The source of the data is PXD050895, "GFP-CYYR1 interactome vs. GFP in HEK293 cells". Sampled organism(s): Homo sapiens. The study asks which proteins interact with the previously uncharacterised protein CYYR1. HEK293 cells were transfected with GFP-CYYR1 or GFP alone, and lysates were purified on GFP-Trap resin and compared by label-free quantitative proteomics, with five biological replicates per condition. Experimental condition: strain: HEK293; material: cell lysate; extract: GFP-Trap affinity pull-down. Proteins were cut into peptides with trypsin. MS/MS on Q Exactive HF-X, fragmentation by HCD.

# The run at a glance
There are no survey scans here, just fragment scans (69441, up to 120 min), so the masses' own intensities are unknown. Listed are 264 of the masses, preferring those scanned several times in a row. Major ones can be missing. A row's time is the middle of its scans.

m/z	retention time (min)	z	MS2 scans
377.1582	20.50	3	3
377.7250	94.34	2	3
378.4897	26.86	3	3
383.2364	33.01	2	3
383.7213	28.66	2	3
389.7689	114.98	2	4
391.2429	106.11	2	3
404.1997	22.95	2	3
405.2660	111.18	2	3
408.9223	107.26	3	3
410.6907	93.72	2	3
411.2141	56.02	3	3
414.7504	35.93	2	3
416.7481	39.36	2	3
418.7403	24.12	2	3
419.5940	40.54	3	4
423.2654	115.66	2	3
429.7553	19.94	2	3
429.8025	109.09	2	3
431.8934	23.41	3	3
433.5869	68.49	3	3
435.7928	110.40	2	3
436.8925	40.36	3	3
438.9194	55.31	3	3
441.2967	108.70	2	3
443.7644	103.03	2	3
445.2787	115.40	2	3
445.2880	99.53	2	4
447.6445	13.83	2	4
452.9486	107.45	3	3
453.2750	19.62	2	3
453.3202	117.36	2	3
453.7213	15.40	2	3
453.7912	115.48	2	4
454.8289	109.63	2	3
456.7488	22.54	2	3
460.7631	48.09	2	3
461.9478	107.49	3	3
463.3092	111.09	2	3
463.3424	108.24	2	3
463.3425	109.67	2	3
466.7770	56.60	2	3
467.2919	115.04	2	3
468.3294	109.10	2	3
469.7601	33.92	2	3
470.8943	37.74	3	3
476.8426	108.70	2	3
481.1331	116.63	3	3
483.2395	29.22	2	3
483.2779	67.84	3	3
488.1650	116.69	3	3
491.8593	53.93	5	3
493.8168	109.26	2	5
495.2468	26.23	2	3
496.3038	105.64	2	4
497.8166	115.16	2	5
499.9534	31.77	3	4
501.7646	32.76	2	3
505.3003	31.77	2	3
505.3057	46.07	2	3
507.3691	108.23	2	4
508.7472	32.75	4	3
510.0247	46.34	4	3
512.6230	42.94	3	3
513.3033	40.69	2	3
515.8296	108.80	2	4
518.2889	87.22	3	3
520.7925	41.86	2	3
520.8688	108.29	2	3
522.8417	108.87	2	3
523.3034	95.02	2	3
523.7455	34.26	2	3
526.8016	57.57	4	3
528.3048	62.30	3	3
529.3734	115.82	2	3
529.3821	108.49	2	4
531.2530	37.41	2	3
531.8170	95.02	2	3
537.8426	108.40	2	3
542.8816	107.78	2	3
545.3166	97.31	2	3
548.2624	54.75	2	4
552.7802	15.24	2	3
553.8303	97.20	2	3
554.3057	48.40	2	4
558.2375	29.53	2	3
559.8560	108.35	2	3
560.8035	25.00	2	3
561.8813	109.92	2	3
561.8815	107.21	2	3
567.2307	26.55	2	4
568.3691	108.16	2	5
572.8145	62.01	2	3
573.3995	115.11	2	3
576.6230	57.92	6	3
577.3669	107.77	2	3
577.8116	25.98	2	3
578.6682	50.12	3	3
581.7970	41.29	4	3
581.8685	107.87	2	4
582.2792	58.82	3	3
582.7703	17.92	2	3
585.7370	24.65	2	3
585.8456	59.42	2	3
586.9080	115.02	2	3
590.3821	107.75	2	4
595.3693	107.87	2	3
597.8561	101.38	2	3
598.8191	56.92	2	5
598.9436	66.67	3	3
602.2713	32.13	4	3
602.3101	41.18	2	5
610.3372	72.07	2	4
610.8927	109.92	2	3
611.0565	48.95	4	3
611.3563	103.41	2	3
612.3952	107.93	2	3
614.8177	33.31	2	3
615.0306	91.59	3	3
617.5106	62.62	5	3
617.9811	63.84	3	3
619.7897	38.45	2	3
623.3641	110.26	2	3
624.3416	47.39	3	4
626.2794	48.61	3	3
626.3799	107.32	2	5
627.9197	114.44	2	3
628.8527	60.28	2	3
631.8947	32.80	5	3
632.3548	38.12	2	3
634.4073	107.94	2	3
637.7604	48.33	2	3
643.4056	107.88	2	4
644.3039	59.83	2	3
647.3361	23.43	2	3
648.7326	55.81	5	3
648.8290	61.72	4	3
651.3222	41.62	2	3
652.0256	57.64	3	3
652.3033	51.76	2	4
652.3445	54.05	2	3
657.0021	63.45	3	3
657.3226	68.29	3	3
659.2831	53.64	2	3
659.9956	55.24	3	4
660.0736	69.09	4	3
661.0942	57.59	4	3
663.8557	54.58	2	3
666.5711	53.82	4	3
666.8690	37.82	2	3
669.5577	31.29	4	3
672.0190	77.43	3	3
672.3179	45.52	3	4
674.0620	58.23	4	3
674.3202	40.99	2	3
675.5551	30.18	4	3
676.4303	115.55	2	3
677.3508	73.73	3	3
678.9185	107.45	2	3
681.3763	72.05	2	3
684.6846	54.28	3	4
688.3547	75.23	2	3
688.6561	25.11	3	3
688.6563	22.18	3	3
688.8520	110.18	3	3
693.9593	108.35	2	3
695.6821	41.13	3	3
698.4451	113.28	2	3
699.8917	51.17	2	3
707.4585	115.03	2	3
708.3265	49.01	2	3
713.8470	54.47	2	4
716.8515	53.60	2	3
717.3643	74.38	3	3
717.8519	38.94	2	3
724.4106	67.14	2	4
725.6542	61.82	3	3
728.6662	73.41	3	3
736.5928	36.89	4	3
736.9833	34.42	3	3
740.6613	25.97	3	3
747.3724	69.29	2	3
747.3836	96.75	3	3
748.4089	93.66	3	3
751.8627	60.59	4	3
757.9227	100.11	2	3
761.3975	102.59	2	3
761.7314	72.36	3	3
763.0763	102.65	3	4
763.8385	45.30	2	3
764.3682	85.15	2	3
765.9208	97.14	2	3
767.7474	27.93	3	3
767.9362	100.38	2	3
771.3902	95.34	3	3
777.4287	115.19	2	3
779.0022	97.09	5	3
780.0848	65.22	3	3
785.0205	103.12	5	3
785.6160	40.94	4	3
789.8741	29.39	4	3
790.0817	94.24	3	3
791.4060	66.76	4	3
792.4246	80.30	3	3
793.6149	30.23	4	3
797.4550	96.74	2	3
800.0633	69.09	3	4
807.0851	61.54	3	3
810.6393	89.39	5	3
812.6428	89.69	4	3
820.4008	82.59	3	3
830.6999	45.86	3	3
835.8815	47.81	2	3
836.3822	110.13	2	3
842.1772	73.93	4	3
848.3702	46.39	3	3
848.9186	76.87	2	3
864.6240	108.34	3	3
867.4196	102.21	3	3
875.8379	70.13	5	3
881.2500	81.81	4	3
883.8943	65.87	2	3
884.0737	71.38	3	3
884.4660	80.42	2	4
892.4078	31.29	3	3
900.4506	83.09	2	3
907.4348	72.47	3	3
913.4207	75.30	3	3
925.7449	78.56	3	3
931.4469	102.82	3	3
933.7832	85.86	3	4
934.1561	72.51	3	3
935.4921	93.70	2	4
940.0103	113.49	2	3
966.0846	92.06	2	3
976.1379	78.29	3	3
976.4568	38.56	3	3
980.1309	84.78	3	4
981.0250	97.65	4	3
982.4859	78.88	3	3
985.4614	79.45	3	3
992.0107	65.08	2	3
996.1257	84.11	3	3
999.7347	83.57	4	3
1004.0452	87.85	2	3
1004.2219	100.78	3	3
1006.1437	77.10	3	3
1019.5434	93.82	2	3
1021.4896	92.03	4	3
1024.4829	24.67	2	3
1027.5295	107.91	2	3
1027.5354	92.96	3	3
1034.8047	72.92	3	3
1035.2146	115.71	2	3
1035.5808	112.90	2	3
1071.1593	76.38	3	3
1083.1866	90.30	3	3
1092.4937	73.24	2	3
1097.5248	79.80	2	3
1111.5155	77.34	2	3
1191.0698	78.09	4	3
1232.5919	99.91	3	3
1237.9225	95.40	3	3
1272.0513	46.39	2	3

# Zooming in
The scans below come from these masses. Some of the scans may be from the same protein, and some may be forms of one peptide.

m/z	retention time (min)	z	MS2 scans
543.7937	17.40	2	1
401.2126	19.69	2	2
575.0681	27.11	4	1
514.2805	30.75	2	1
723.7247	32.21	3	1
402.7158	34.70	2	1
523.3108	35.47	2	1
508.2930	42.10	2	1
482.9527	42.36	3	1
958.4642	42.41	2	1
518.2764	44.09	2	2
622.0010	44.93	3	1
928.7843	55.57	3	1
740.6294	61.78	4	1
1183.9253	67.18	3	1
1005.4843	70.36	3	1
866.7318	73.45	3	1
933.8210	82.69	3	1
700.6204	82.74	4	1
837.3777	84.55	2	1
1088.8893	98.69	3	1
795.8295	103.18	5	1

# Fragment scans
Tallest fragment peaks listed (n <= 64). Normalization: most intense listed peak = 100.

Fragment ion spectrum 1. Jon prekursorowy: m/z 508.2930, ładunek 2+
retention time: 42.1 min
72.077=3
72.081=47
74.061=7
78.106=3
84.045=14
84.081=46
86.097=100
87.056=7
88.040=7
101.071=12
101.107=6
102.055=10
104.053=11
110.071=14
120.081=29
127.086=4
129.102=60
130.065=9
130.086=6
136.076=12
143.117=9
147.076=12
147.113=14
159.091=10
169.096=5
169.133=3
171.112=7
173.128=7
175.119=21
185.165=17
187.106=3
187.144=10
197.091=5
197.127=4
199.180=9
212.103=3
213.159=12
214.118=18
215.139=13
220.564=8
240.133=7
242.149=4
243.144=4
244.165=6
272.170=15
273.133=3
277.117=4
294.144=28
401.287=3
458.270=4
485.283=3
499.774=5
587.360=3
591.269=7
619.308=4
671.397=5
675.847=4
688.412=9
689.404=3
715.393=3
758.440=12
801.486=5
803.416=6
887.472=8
Best hit: KEIEDLLR
Probability correct: 0.80
Close rivals: other, 0.20
Protein: Chromodomain-helicase-DNA-binding protein 8 (CHD8, Q9HCK8) (or a close relative), if the peptide is right
Annotated peaks: imm L/I (86.097), imm K-NH3 (84.081), y1 (175.119), imm E-H2O (84.045), y6 (758.440), imm E (102.055), y7 (887.472), imm D (88.040), b2-H2O (240.133), a1 (101.107), p-NH3++ (499.774), y3 (401.287)

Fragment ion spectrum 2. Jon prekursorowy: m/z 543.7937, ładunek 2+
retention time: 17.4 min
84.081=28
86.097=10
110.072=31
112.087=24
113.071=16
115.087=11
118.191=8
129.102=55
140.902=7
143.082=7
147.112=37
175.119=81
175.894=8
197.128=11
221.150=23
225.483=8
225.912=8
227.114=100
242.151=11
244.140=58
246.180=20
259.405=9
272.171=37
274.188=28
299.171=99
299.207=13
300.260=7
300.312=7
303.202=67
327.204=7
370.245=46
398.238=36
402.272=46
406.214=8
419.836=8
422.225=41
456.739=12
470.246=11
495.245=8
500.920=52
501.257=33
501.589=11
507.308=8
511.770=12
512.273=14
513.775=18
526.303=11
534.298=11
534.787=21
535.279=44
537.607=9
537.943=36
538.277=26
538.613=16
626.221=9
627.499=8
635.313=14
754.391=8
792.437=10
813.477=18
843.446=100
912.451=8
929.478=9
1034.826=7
Best hit: SRPYLHGTR
Probability correct: 0.95
Close rivals: none close
Protein: LIM domain-containing protein 1 (LIMD1, Q9UGP4)
Annotated peaks: y7 (843.446), b2-NH3 (227.114), y1 (175.119), b2 (244.140), p-NH3++ (535.279), y7++ (422.225), imm H (110.072), imm R-NH3 (112.087), p-H2O++ (534.787), b8++ (456.739), y4 (470.246), imm L/I (86.097), b7++ (406.214)

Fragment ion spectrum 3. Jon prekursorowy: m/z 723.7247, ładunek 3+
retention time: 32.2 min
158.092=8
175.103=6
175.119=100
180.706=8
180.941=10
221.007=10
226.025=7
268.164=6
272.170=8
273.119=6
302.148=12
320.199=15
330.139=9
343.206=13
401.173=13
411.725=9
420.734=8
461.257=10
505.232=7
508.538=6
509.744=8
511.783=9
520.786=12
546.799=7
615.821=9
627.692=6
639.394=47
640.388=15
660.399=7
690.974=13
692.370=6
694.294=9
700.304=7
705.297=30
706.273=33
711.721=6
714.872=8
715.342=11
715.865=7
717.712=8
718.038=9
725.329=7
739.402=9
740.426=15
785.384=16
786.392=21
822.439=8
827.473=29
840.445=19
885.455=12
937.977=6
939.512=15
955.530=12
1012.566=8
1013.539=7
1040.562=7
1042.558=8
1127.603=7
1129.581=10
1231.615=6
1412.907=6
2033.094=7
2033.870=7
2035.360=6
Best hit: ESRPGLVTVTSSQSTPAKAPR
Probability correct: 0.99
Close rivals: none close
Protein: Denticleless protein homolog (DTL, Q9NZJ0)
Annotated peaks: y1 (175.119), y6 (639.394), y8 (827.473), b8 (840.445), y7 (740.426), b9 (939.512), y6++ (320.199), y3 (343.206), b10++ (520.786), y9 (955.530), y11 (1129.581), b9-H2O++ (461.257), b10-H2O++ (511.783), p-NH3+++ (718.038), b8-H2O++ (411.725), b7 (739.402), y12++ (615.821), y2 (272.170), a10 (1012.566), y1-NH3 (158.092), b8++ (420.734), b8-H2O (822.439), y10 (1042.558), p-H2O+++ (717.712), b11 (1127.603), y14++ (715.865), b10 (1040.562), int(PGL) (268.164)

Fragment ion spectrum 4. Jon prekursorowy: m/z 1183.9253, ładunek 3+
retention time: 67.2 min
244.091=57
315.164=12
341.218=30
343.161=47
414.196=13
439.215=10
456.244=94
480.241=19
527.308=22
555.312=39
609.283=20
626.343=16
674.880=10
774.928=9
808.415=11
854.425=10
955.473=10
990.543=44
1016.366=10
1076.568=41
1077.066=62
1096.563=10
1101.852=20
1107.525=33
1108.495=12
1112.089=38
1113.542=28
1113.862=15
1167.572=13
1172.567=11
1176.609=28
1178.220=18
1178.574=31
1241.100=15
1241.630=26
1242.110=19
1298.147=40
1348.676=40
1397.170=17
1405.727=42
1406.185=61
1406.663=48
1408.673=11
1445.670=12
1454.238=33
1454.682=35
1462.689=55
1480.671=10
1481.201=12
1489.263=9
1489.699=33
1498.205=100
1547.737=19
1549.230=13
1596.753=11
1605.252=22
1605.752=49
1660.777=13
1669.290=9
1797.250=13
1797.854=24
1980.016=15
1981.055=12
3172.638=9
Best hit: LVQDVANNTNEEAGDGTTTATVLARSIAKEGFEK
Probability correct: 0.90
Close rivals: none close
Protein: 60 kDa heat shock protein, mitochondrial (HSPD1, P10809)
Annotated peaks: y29++ (1498.205), b4 (456.244), y21++ 13C (1077.066), int(QD) (244.091), y28++ (1462.689), y31++ 13C (1605.752), int(VQD) (343.161), y19++ (990.543), y21++ (1076.568), y26++ (1348.676), y25++ (1298.147), b5 (555.312), y22++ (1112.089), y29-NH3++ (1489.699), b3 (341.218), y23++ (1176.609), y31++ (1605.252), y5 (609.283), y4 (480.241), y30++ (1547.737), y27-NH3++ (1397.170), b6 (626.343), y24++ (1241.100), int(QDVA) (414.196), y23-H2O++ (1167.572), y32-NH3++ (1660.777), int(KEG) (315.164), y31-NH3++ (1596.753), y7 (808.415), y12++ (674.880), b8 (854.425), b9 (955.473), b4-NH3 (439.215), y32++ (1669.290), y14++ (774.928)

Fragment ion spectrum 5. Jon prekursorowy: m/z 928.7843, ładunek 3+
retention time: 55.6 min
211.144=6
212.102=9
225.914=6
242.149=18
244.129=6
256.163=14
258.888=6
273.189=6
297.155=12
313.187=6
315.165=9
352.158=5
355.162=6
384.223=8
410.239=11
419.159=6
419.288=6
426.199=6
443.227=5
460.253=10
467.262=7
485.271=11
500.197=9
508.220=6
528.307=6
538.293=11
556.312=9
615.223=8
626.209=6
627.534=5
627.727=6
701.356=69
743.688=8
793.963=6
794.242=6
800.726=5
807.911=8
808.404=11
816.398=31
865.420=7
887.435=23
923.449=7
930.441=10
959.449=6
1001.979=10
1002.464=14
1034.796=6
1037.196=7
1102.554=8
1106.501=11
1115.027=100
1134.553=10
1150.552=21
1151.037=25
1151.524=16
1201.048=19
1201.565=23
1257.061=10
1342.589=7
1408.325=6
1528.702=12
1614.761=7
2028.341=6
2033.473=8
Best hit: AALQTAPESADDSPSQLSKWPGSPTSR
Probability correct: 0.90
Close rivals: none close
Protein: Forkhead box protein O3 (FOXO3, O43524)
Annotated peaks: y21++ (1115.027), y7 (701.356), y8 (887.435), y22++ (1150.552), y23++ (1201.048), int(LQ) (242.149), b3 (256.163), b5 (485.271), y21-NH3++ (1106.501), b6-H2O (538.293), y19++ (1001.979), y4 (460.253), b6 (556.312), int(PESAD) (500.197), int(PESADD) (615.223), y10 (1102.554), b4 (384.223), y15++ (807.911), b10-NH3 (923.449), b5-H2O (467.262), y16++ (865.420), int(ALQ) (313.187), y4-NH3 (443.227)

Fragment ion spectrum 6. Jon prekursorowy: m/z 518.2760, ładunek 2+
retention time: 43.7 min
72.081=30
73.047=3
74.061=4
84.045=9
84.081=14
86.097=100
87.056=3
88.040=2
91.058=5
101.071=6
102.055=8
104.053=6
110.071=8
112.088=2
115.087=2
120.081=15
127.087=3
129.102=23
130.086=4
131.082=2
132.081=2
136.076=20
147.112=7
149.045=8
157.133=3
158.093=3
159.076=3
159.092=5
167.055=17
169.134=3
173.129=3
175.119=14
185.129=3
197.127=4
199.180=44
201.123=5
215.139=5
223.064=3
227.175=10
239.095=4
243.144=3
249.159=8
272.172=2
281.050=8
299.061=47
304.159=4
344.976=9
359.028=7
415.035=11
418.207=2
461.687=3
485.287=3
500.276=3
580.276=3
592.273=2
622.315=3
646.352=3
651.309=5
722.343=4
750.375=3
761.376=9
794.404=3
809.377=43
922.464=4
Best hit: IISAAFEER
Probability correct: 0.99
Close rivals: none close
Protein: Vacuolar protein sorting-associated protein 33A (VPS33A, Q96AX1)
Annotated peaks: imm L/I (86.097), a2 (199.180), y7 (809.377), imm F (120.081), y1 (175.119), b2 (227.175), imm E-H2O (84.045), imm E (102.055), y5 (651.309), int(IS) (201.123), y6 (722.343), y8 (922.464), y2 (304.159), y4 (580.276), int(IS-CO) (173.129), int(SA) (159.076), y1-NH3 (158.093), imm R-NH3 (112.088), int(SA-CO) (131.082)

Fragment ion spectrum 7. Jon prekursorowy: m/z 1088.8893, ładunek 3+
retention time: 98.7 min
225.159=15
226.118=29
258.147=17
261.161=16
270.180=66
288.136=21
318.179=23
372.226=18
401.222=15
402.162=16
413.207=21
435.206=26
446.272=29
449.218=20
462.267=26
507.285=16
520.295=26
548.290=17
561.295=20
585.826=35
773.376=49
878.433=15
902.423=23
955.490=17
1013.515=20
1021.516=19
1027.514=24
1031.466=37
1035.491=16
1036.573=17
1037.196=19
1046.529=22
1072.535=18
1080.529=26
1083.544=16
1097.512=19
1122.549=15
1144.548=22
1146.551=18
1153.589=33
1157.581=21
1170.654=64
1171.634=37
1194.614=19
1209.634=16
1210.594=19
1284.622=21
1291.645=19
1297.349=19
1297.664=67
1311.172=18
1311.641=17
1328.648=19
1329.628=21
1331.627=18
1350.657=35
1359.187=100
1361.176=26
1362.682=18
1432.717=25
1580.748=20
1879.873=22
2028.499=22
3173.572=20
Best hit: LGVMFPSLDTLVLANNHLNAIEEPDDSLAR
Probability correct: 0.90
Close rivals: none close
Protein: Tubulin-specific chaperone cofactor E-like protein (TBCEL, Q5QJ74)
Annotated peaks: y25++ (1359.187), b3 (270.180), y7 (773.376), y9 (1031.466), y25-NH3++ (1350.657), y4 (446.272), int(GVMF) (435.206), a5 (520.295), y26++ (1432.717), y8 (902.423), y10 (1144.548), int(GVM) (288.136), y12 (1329.628), y5 (561.295), y22++ (1210.594), b5 (548.290), b4 (401.222)

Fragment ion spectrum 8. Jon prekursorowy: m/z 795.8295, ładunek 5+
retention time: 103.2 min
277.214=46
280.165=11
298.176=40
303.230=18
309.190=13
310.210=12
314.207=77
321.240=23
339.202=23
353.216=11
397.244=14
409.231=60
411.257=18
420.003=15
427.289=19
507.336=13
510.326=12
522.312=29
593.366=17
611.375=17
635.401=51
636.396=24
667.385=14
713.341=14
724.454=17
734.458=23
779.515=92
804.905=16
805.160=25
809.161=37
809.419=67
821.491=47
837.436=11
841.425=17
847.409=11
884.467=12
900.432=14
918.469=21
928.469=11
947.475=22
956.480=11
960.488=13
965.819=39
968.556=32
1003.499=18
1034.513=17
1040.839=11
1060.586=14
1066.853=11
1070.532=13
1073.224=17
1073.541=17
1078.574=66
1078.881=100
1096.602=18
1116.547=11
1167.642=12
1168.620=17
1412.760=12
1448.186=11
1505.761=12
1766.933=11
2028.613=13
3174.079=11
Best hit: SLLLTTIPQIGSTEWSETLHNLKNMAQFSVLLPRH
Probability correct: 0.90
Close rivals: none close
Protein: S-methyl-5'-thioadenosine phosphorylase (MTAP, Q13126)
Annotated peaks: b3 (314.207), y28+++ (1078.574), y3 (409.231), y5 (635.401), y7 (821.491), y25+++ (965.819), y8 (968.556), y4 (522.312), y6 (734.458), int(IPQ) (339.202), b4 (427.289), y7++ (411.257), y26+++ (1003.499), y9 (1096.602), b7-H2O (724.454), b6-H2O (611.375), b26+++ (960.488), b5-H2O (510.326), y10 (1167.642), y12 (1412.760), y15++ (884.467)

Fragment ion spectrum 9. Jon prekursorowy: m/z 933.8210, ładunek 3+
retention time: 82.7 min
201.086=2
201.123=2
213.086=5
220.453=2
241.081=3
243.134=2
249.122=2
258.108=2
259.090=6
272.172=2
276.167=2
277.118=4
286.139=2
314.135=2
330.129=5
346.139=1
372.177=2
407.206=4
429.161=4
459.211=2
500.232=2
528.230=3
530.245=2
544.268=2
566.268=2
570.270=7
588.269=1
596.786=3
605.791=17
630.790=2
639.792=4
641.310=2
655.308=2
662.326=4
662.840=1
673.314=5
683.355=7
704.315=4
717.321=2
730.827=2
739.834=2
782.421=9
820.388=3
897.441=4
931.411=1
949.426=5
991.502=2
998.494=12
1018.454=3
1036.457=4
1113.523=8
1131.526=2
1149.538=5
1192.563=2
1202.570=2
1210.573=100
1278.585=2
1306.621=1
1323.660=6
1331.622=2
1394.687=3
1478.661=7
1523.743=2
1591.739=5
Best hit: VDAYIQEHLLQISEEEEFLKLPR
Probability correct: 0.60
Close rivals: other, 0.40
Protein: Influenza virus NS1A-binding protein (IVNS1ABP, Q9Y6Y0), if the peptide is right
Annotated peaks: b6-NH3 (673.314), b5-H2O (544.268), b3 (286.139), y2 (272.172)
Another precursor seems to contribute: GTKQEEFESIEEALPDTDVLYMTR, charge 3, m/z 934.44; its peaks: y2 (276.167), y3 (407.206), y4 (570.270), y5 (683.355), y6 (782.421), b7 (820.388), b8 (949.426), y8 (998.494), b9 (1036.457), y9 (1113.523), b10 (1149.538), y10 (1210.573), b11 (1278.585), y11 (1323.660), b13 (1478.661), y13 (1523.743), b14 (1591.739)

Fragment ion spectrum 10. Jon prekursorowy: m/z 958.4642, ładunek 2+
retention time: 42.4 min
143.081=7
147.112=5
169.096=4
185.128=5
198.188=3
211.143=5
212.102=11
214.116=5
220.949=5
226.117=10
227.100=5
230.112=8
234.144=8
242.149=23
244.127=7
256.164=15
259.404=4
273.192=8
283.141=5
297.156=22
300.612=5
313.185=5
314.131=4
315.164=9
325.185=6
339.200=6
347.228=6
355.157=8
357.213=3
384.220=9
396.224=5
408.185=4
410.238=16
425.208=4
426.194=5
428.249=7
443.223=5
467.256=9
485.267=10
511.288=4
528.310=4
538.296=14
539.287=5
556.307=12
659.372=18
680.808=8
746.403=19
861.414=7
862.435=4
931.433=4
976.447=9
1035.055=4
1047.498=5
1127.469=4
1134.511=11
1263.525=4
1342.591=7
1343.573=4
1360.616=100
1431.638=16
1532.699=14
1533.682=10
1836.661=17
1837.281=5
Relative to scan 5, the neutral mass is about 868.42 Da lighter. Shared peaks include that scan's b3, b4, b5 and b6. Moved by the same mass, divided by the ion's charge: scan 5's y21++ to 680.808 (y13++ here).
Best hit: AALQTAPESADDSPSQLSK
Probability correct: 0.99
Close rivals: none close
Protein: Forkhead box protein O3 (FOXO3, O43524)
Annotated peaks: y13 (1360.616), int(LQ) (242.149), y7 (746.403), y6 (659.372), y14 (1431.638), b3 (256.164), b6-H2O (538.296), y15 (1532.699), b6 (556.307), int(QT-H2O) (212.102), y11 (1134.511), b5 (485.267), y9 (976.447), b5-H2O (467.256), b4 (384.220), y13++ (680.808), y2 (234.144), int(QT) (230.112), b2 (143.081), y8 (861.414), y13-H2O (1342.591), y3 (347.228), y10 (1047.498), b6-NH3 (539.287), y1 (147.112), int(PE) (227.100), int(ALQ) (313.185), int(AL) (185.128), y13-NH3 (1343.573), int(PES) (314.131), a6 (528.310), int(AP) (169.096)

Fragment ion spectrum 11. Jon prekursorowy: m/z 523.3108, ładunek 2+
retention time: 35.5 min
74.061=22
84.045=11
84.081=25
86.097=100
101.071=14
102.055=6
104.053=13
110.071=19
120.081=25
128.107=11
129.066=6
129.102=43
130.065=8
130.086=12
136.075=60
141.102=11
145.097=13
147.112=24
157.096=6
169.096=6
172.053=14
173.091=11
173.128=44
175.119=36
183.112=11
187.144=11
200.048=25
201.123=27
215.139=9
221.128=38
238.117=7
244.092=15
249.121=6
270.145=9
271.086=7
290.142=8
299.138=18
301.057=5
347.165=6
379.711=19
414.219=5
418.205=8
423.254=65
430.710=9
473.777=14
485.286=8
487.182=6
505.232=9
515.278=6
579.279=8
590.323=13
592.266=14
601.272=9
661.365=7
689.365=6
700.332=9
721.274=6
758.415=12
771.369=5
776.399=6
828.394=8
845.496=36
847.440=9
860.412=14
Best hit: no confident match

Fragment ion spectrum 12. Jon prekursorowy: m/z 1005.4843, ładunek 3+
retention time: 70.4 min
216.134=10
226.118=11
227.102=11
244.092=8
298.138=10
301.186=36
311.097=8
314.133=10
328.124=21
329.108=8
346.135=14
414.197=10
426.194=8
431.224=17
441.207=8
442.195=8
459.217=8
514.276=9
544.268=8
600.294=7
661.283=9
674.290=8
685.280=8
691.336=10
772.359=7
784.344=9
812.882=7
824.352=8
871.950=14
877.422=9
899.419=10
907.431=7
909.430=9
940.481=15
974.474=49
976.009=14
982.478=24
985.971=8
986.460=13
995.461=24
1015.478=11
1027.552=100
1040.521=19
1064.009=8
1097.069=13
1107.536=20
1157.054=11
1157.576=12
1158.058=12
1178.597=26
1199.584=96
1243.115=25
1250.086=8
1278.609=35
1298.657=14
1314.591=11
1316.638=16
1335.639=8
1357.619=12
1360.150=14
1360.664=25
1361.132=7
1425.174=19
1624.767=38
Best hit: SNSGLGGEVSGVMSKPNVDPQPWFQDGPK
Probability correct: 0.98
Close rivals: none close
Protein: LIM domain-containing protein 1 (LIMD1, Q9UGP4)
Annotated peaks: y10 (1199.584), y8 (974.474), y14 (1624.767), y3 (301.186), y24++ (1278.609), b4-H2O (328.124), y20++ (1107.536), a5 (431.224), b4 (346.135), b26++ (1357.619), int(PQ) (226.118), y21++ (1157.054), y11 (1314.591), int(SK) (216.134), b19-H2O++ (899.419), y6 (691.336), y7 (877.422), b9-NH3 (784.344), y23++ (1250.086), int(PNVD) (426.194), b5-H2O (441.207), b5 (459.217), b5-NH3 (442.195), b4-NH3 (329.108), y19++ (1064.009), int(QD) (244.092), int(PWFQD) (674.290), y5 (544.268), b8-NH3 (685.280), y17++ (985.971), y14++ (812.882), y10++ (600.294)

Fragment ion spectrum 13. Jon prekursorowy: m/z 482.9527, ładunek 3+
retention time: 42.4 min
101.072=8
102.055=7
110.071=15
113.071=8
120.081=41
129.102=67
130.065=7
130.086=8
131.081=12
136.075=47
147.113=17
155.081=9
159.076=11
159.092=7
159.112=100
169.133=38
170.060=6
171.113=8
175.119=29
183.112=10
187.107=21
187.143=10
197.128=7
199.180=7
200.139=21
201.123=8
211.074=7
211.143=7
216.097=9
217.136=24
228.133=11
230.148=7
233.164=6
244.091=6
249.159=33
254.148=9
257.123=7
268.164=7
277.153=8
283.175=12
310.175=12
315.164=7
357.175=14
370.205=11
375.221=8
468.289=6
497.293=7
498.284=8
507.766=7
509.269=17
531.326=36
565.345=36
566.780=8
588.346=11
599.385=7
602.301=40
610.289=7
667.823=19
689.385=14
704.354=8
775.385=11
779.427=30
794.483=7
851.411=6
Best hit: GTLNPGLTKPPVPR
Probability correct: 0.99
Close rivals: none close
Protein: Mastermind-like protein 1 (MAML1, Q92585)
Annotated peaks: y10++ (531.326), y5 (565.345), y1 (175.119), a2 (131.081), y5++ (283.175), b12++ (588.346), b2 (159.076), b3-H2O (254.148), y7 (794.483), y4 (468.289)

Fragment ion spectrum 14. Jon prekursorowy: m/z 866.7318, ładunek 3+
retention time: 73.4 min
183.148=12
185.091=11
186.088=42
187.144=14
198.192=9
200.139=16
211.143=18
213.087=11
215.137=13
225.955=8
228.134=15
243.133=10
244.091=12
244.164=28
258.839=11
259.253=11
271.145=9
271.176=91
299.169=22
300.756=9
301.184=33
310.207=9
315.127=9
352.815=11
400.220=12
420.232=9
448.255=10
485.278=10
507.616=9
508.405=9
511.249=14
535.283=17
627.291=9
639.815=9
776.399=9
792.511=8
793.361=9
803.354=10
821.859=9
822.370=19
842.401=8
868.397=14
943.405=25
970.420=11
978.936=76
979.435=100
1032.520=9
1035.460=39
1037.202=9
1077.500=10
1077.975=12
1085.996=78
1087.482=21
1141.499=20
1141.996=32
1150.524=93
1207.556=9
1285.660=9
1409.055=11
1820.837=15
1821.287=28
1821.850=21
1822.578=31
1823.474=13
Best hit: not identified

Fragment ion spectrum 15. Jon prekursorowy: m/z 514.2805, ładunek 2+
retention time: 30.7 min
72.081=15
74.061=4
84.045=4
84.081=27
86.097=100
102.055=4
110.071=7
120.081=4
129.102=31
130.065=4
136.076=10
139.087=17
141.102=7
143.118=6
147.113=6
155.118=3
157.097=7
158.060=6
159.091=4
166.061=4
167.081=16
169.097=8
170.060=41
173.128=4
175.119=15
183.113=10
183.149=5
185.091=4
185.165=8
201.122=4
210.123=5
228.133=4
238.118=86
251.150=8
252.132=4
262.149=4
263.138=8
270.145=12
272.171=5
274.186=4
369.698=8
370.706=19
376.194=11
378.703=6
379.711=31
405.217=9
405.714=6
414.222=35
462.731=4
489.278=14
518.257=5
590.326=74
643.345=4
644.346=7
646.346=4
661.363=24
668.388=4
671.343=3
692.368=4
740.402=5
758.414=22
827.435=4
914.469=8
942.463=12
Best hit: not identified

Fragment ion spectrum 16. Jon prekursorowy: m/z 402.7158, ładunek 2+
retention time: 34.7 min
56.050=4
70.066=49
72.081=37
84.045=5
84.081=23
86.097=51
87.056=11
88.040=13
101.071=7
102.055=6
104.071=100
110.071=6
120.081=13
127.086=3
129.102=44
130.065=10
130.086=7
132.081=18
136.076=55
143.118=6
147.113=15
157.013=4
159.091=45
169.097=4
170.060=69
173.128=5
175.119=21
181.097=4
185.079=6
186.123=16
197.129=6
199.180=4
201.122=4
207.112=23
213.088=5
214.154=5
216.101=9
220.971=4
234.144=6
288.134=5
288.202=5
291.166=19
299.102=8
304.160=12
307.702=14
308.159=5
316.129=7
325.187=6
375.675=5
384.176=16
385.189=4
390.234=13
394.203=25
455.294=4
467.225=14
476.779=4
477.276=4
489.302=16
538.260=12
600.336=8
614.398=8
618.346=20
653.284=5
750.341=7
Best hit: WEVVGSK
Probability correct: 0.99
Close rivals: none close
Protein: LIM domain-containing protein 1 (LIMD1, Q9UGP4)
Annotated peaks: imm W (159.091), y1-H2O (129.102), imm V (72.081), p-NH3++ (394.203), imm K-NH3 (84.081), y6 (618.346), y3 (291.166), y5 (489.302), y1 (147.113), y4 (390.234), y6-H2O (600.336), b2 (316.129), y1-NH3 (130.086), imm E (102.055), y2 (234.144), a2 (288.134), imm E-H2O (84.045)

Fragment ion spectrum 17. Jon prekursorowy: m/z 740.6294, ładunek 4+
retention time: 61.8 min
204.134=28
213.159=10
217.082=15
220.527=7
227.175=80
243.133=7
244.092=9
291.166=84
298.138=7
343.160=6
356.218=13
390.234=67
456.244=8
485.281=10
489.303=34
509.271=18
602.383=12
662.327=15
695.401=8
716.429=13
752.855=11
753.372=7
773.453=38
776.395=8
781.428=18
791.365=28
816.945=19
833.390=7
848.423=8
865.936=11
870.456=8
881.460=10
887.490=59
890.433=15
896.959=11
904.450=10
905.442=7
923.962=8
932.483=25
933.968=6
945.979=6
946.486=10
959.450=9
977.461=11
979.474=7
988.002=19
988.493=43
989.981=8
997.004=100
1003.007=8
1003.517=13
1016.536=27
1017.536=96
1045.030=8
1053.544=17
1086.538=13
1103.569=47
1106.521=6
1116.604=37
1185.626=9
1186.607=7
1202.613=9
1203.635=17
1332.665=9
Against scan 4, this peptide measures about 590.27 Da lighter. Recurring here: scan 4's b4. Moved by the same mass, divided by the ion's charge: scan 4's y19++ to 695.401 (y14++ here), y21++ to 781.428 (y16++ here), y22++ to 816.945 (y17++ here), y23++ to 881.460 (y18++ here), y24++ to 945.979 (y19++ here).
Best hit: LVQDVANNTNEEAGDGTTTATVLARSIAK
Probability correct: 0.90
Close rivals: none close
Protein: 60 kDa heat shock protein, mitochondrial (HSPD1, P10809)
Annotated peaks: y17++ (816.945), y16++ (781.428), y21++ (1053.544), y20++ 13C (1003.517), b2 (213.159), y18++ (881.460), y19++ 13C (946.486), y14++ (695.401), y20++ (1003.007), y21-NH3++ (1045.030), b4 (456.244), y19++ (945.979)
Another precursor seems to contribute: LLEASRAFEVSENGNLVVSGK, charge 3, m/z 740.39; its peaks: y2 (204.134), b2 (227.175), y3 (291.166), b3 (356.218), y4 (390.234), y5 (489.303), y6 (602.383), y7 (716.429), y9 (887.490), y10 (1016.536), b9 (1017.536), y11 (1103.569), b10 (1116.604), b11 (1203.635), b12 (1332.665)

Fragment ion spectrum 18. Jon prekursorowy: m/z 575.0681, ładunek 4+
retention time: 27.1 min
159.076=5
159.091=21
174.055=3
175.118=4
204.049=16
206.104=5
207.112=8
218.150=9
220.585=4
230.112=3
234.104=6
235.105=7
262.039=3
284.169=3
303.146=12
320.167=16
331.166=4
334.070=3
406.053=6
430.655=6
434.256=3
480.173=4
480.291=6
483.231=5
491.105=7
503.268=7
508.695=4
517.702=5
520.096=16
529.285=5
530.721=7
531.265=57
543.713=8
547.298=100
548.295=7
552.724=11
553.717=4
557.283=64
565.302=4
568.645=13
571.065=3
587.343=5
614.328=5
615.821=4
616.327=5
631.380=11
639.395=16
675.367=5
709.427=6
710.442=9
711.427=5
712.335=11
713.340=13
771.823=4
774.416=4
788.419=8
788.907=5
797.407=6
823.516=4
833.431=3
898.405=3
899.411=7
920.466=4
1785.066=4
Against scan 3, the neutral mass is about 128.09 Da heavier. Recurring here: that scan's y1, y6 and y12++.
Best hit: KESRPGLVTVTSSQSTPAKAPR
Probability correct: 0.60
Close rivals: other, 0.40
Protein: Denticleless protein homolog (DTL, Q9NZJ0), if the peptide is right
Annotated peaks: y6 (639.395), y12++ 13C (616.327), y12++ (615.821), y1 (175.118), y11++ (565.302), b8++ (434.256)

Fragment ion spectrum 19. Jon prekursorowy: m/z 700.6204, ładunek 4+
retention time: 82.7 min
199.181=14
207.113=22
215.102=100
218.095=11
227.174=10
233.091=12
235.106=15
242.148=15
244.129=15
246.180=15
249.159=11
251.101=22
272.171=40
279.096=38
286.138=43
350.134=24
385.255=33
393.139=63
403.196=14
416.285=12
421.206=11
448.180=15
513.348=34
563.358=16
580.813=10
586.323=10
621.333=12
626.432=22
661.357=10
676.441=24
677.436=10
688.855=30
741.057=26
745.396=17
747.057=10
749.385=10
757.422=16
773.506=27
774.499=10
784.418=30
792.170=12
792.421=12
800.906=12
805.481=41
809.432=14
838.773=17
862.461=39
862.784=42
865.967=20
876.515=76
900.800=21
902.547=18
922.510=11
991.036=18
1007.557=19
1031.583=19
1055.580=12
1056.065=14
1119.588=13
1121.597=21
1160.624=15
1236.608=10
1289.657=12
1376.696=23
Best hit: VDAYIQEHLLQISEEEEFLKLPR
Probability correct: 0.99
Close rivals: none close
Protein: Influenza virus NS1A-binding protein (IVNS1ABP, Q9Y6Y0)
Annotated peaks: b2 (215.102), b3 (286.138), y2 (272.171), y21+++ (862.461), y4 (513.348), y3 (385.255), y11++ (688.855), y19+++ (784.418), y6 (773.506), int(DAY) (350.134), y11 (1376.696), int(AY-CO) (207.113), y5 (626.432), y22+++ (900.800), y14++ (865.967), y8 (1031.583), y16++ (991.036), y7 (902.547), y12++ (745.396), y20+++ (838.773), int(IQ) (242.148), int(AY) (235.106), y9 (1160.624), int(LL-CO) (199.181), y13++ (809.432), y18++ (1119.588), y13-NH3++ (800.906), y10 (1289.657), y15++ (922.510), int(LL) (227.174), y9++ (580.813)
Another precursor seems to contribute: YDNMAELFAVVK, charge 2, m/z 700.35; its peaks: y2 (246.180), b2 (279.096), b3 (393.139), y4 (416.285), y6 (676.441), y7 (805.481), y8 (876.515), y9 (1007.557), y10 (1121.597)

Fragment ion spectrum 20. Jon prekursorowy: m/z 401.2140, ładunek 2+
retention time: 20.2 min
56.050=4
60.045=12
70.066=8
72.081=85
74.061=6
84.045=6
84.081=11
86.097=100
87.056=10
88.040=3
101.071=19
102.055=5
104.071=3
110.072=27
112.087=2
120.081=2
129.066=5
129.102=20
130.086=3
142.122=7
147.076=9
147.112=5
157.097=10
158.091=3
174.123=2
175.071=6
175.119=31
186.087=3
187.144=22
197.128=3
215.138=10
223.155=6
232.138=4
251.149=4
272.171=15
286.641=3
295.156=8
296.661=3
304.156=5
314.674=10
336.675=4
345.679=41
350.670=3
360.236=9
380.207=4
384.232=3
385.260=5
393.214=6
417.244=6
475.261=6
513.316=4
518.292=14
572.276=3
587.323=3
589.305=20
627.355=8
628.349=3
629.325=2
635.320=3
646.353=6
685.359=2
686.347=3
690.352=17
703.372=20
Best hit: SSNQLPR
Probability correct: 0.98
Close rivals: none close
Protein: Poly(A) RNA polymerase, mitochondrial (MTPAP, Q9NVV4)
Annotated peaks: imm L/I (86.097), y1 (175.119), imm Q (101.071), y2 (272.171), a1 (60.045), imm N (87.056), a2 (147.076), imm P (70.066), y5 (627.355), imm Q-NH3 (84.045), b2 (175.071), y3 (385.260), y4 (513.316), y1-NH3 (158.091), imm R-NH3 (112.087)
Another precursor seems to contribute: VGQTIER, charge 2, m/z 401.72; its peaks: b2 (157.097), y3 (417.244), y4 (518.292), y5 (646.353), y6 (703.372)

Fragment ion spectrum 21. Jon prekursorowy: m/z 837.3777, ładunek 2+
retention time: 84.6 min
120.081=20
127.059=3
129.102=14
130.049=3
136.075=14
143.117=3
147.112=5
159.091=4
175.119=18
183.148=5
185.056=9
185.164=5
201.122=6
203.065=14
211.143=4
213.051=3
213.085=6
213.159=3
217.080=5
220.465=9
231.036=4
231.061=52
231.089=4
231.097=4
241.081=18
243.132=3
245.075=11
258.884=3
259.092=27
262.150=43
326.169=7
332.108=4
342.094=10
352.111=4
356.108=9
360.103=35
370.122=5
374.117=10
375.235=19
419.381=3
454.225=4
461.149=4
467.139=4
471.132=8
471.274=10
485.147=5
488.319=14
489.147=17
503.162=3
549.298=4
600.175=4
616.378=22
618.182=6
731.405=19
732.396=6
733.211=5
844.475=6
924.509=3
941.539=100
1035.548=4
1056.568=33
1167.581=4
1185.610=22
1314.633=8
Best hit: DDEEEDPLDQLISR
Probability correct: 0.99
Close rivals: none close
Protein: Cytochrome c oxidase assembly factor 4 homolog, mitochondrial (COA4, Q9NYJ1)
Annotated peaks: y8 (941.539), b2 (231.061), y2 (262.150), b3 (360.103), y9 (1056.568), int(EE) (259.092), y10 (1185.610), y5 (616.378), y3 (375.235), y6 (731.405), y1 (175.119), int(EE-H2O) (241.081), b4 (489.147), a2 (203.065), y4 (488.319), int(DE) (245.075), y8++ (471.274), int(DEE) (374.117), b3-H2O (342.094), int(DEE-H2O) (356.108), b4-H2O (471.132), int(DPL) (326.169), b5 (618.182), int(IS) (201.122), int(DP) (213.085), int(PL-CO) (183.148), b6 (733.211), int(DE-CO) (217.080), a3 (332.108), b5-H2O (600.175), int(PL) (211.143), a4 (461.149), int(EE-CO) (231.097), int(PLDQ) (454.225), int(DEEE) (503.162), b2-H2O (213.051), y8-NH3 (924.509)

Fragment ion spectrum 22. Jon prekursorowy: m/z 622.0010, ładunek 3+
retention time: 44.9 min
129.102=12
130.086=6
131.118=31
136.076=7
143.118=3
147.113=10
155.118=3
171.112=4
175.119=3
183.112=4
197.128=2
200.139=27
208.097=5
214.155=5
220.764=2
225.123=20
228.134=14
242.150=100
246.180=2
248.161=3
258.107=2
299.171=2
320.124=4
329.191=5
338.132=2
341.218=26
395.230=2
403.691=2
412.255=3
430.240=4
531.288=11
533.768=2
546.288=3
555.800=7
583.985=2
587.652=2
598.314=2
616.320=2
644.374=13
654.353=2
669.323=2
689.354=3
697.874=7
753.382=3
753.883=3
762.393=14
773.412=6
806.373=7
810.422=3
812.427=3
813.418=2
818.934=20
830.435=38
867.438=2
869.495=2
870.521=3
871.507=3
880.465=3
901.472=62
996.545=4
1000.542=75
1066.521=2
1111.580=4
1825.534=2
Best hit: NLLESLKGNRTENFTK
Probability correct: 0.99
Close rivals: none close
Protein: Poly(A) RNA polymerase, mitochondrial (MTPAP, Q9NVV4)
Annotated peaks: a2 (200.139), b3 (341.218), y14++ (818.934), b2 (228.134), y13++ (762.393), y1-H2O (129.102), y1 (147.113), y12++ (697.874), y1-NH3 (130.086), y13-NH3++ (753.883), y14-NH3++ (810.422), y2 (248.161), y12-NH3++ (689.354), y13-H2O++ (753.382), y15+++ (583.985), y9 (1066.521), y11++ (654.353), p-NH3+++ (616.320), y3 (395.230), y9++ (533.768)

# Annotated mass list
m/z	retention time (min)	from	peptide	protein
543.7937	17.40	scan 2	SRPYLHGTR	LIMD1
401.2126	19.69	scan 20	SSNQLPR	MTPAP
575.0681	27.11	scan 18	KESRPGLVTVTSSQSTPAKAPR (uncertain)	DTL, if the peptide is right
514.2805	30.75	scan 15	unknown	-
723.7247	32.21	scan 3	ESRPGLVTVTSSQSTPAKAPR	DTL
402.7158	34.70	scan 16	WEVVGSK	LIMD1
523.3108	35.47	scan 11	unknown	-
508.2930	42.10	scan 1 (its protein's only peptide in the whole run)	KEIEDLLR (uncertain)	CHD8 (or a close relative), if the peptide is right (rests on one peptide)
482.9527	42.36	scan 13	GTLNPGLTKPPVPR	MAML1
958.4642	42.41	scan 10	AALQTAPESADDSPSQLSK	FOXO3
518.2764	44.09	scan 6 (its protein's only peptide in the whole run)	IISAAFEER	VPS33A (rests on one peptide)
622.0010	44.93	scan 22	NLLESLKGNRTENFTK	MTPAP
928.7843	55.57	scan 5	AALQTAPESADDSPSQLSKWPGSPTSR	FOXO3
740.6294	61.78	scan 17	LVQDVANNTNEEAGDGTTTATVLARSIAK	HSPD1
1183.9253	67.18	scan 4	LVQDVANNTNEEAGDGTTTATVLARSIAKEGFEK	HSPD1
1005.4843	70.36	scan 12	SNSGLGGEVSGVMSKPNVDPQPWFQDGPK	LIMD1
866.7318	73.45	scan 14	unknown	-
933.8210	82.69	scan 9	VDAYIQEHLLQISEEEEFLKLPR (uncertain)	IVNS1ABP, if the peptide is right
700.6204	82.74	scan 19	VDAYIQEHLLQISEEEEFLKLPR	IVNS1ABP
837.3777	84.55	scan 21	DDEEEDPLDQLISR	COA4
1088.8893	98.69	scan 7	LGVMFPSLDTLVLANNHLNAIEEPDDSLAR	TBCEL
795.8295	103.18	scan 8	SLLLTTIPQIGSTEWSETLHNLKNMAQFSVLLPRH	MTAP

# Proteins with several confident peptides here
- Scans 2, 12 and 16: 3 peptides of LIM domain-containing protein 1 (LIMD1, Q9UGP4). These scans cover residues 90-96, 134-142 and 314-342 of its 676 residues.
- Scans 4 and 17: 2 peptides of 60 kDa heat shock protein, mitochondrial (HSPD1, P10809). These scans cover residues 97-130 of its 573 residues.
- Scans 5 and 10: 2 peptides of Forkhead box protein O3 (FOXO3, O43524). These scans cover residues 272-298 of its 673 residues.
- Scans 20 and 22: 2 peptides of Poly(A) RNA polymerase, mitochondrial (MTPAP, Q9NVV4). These scans cover residues 165-171 and 556-571 of its 582 residues.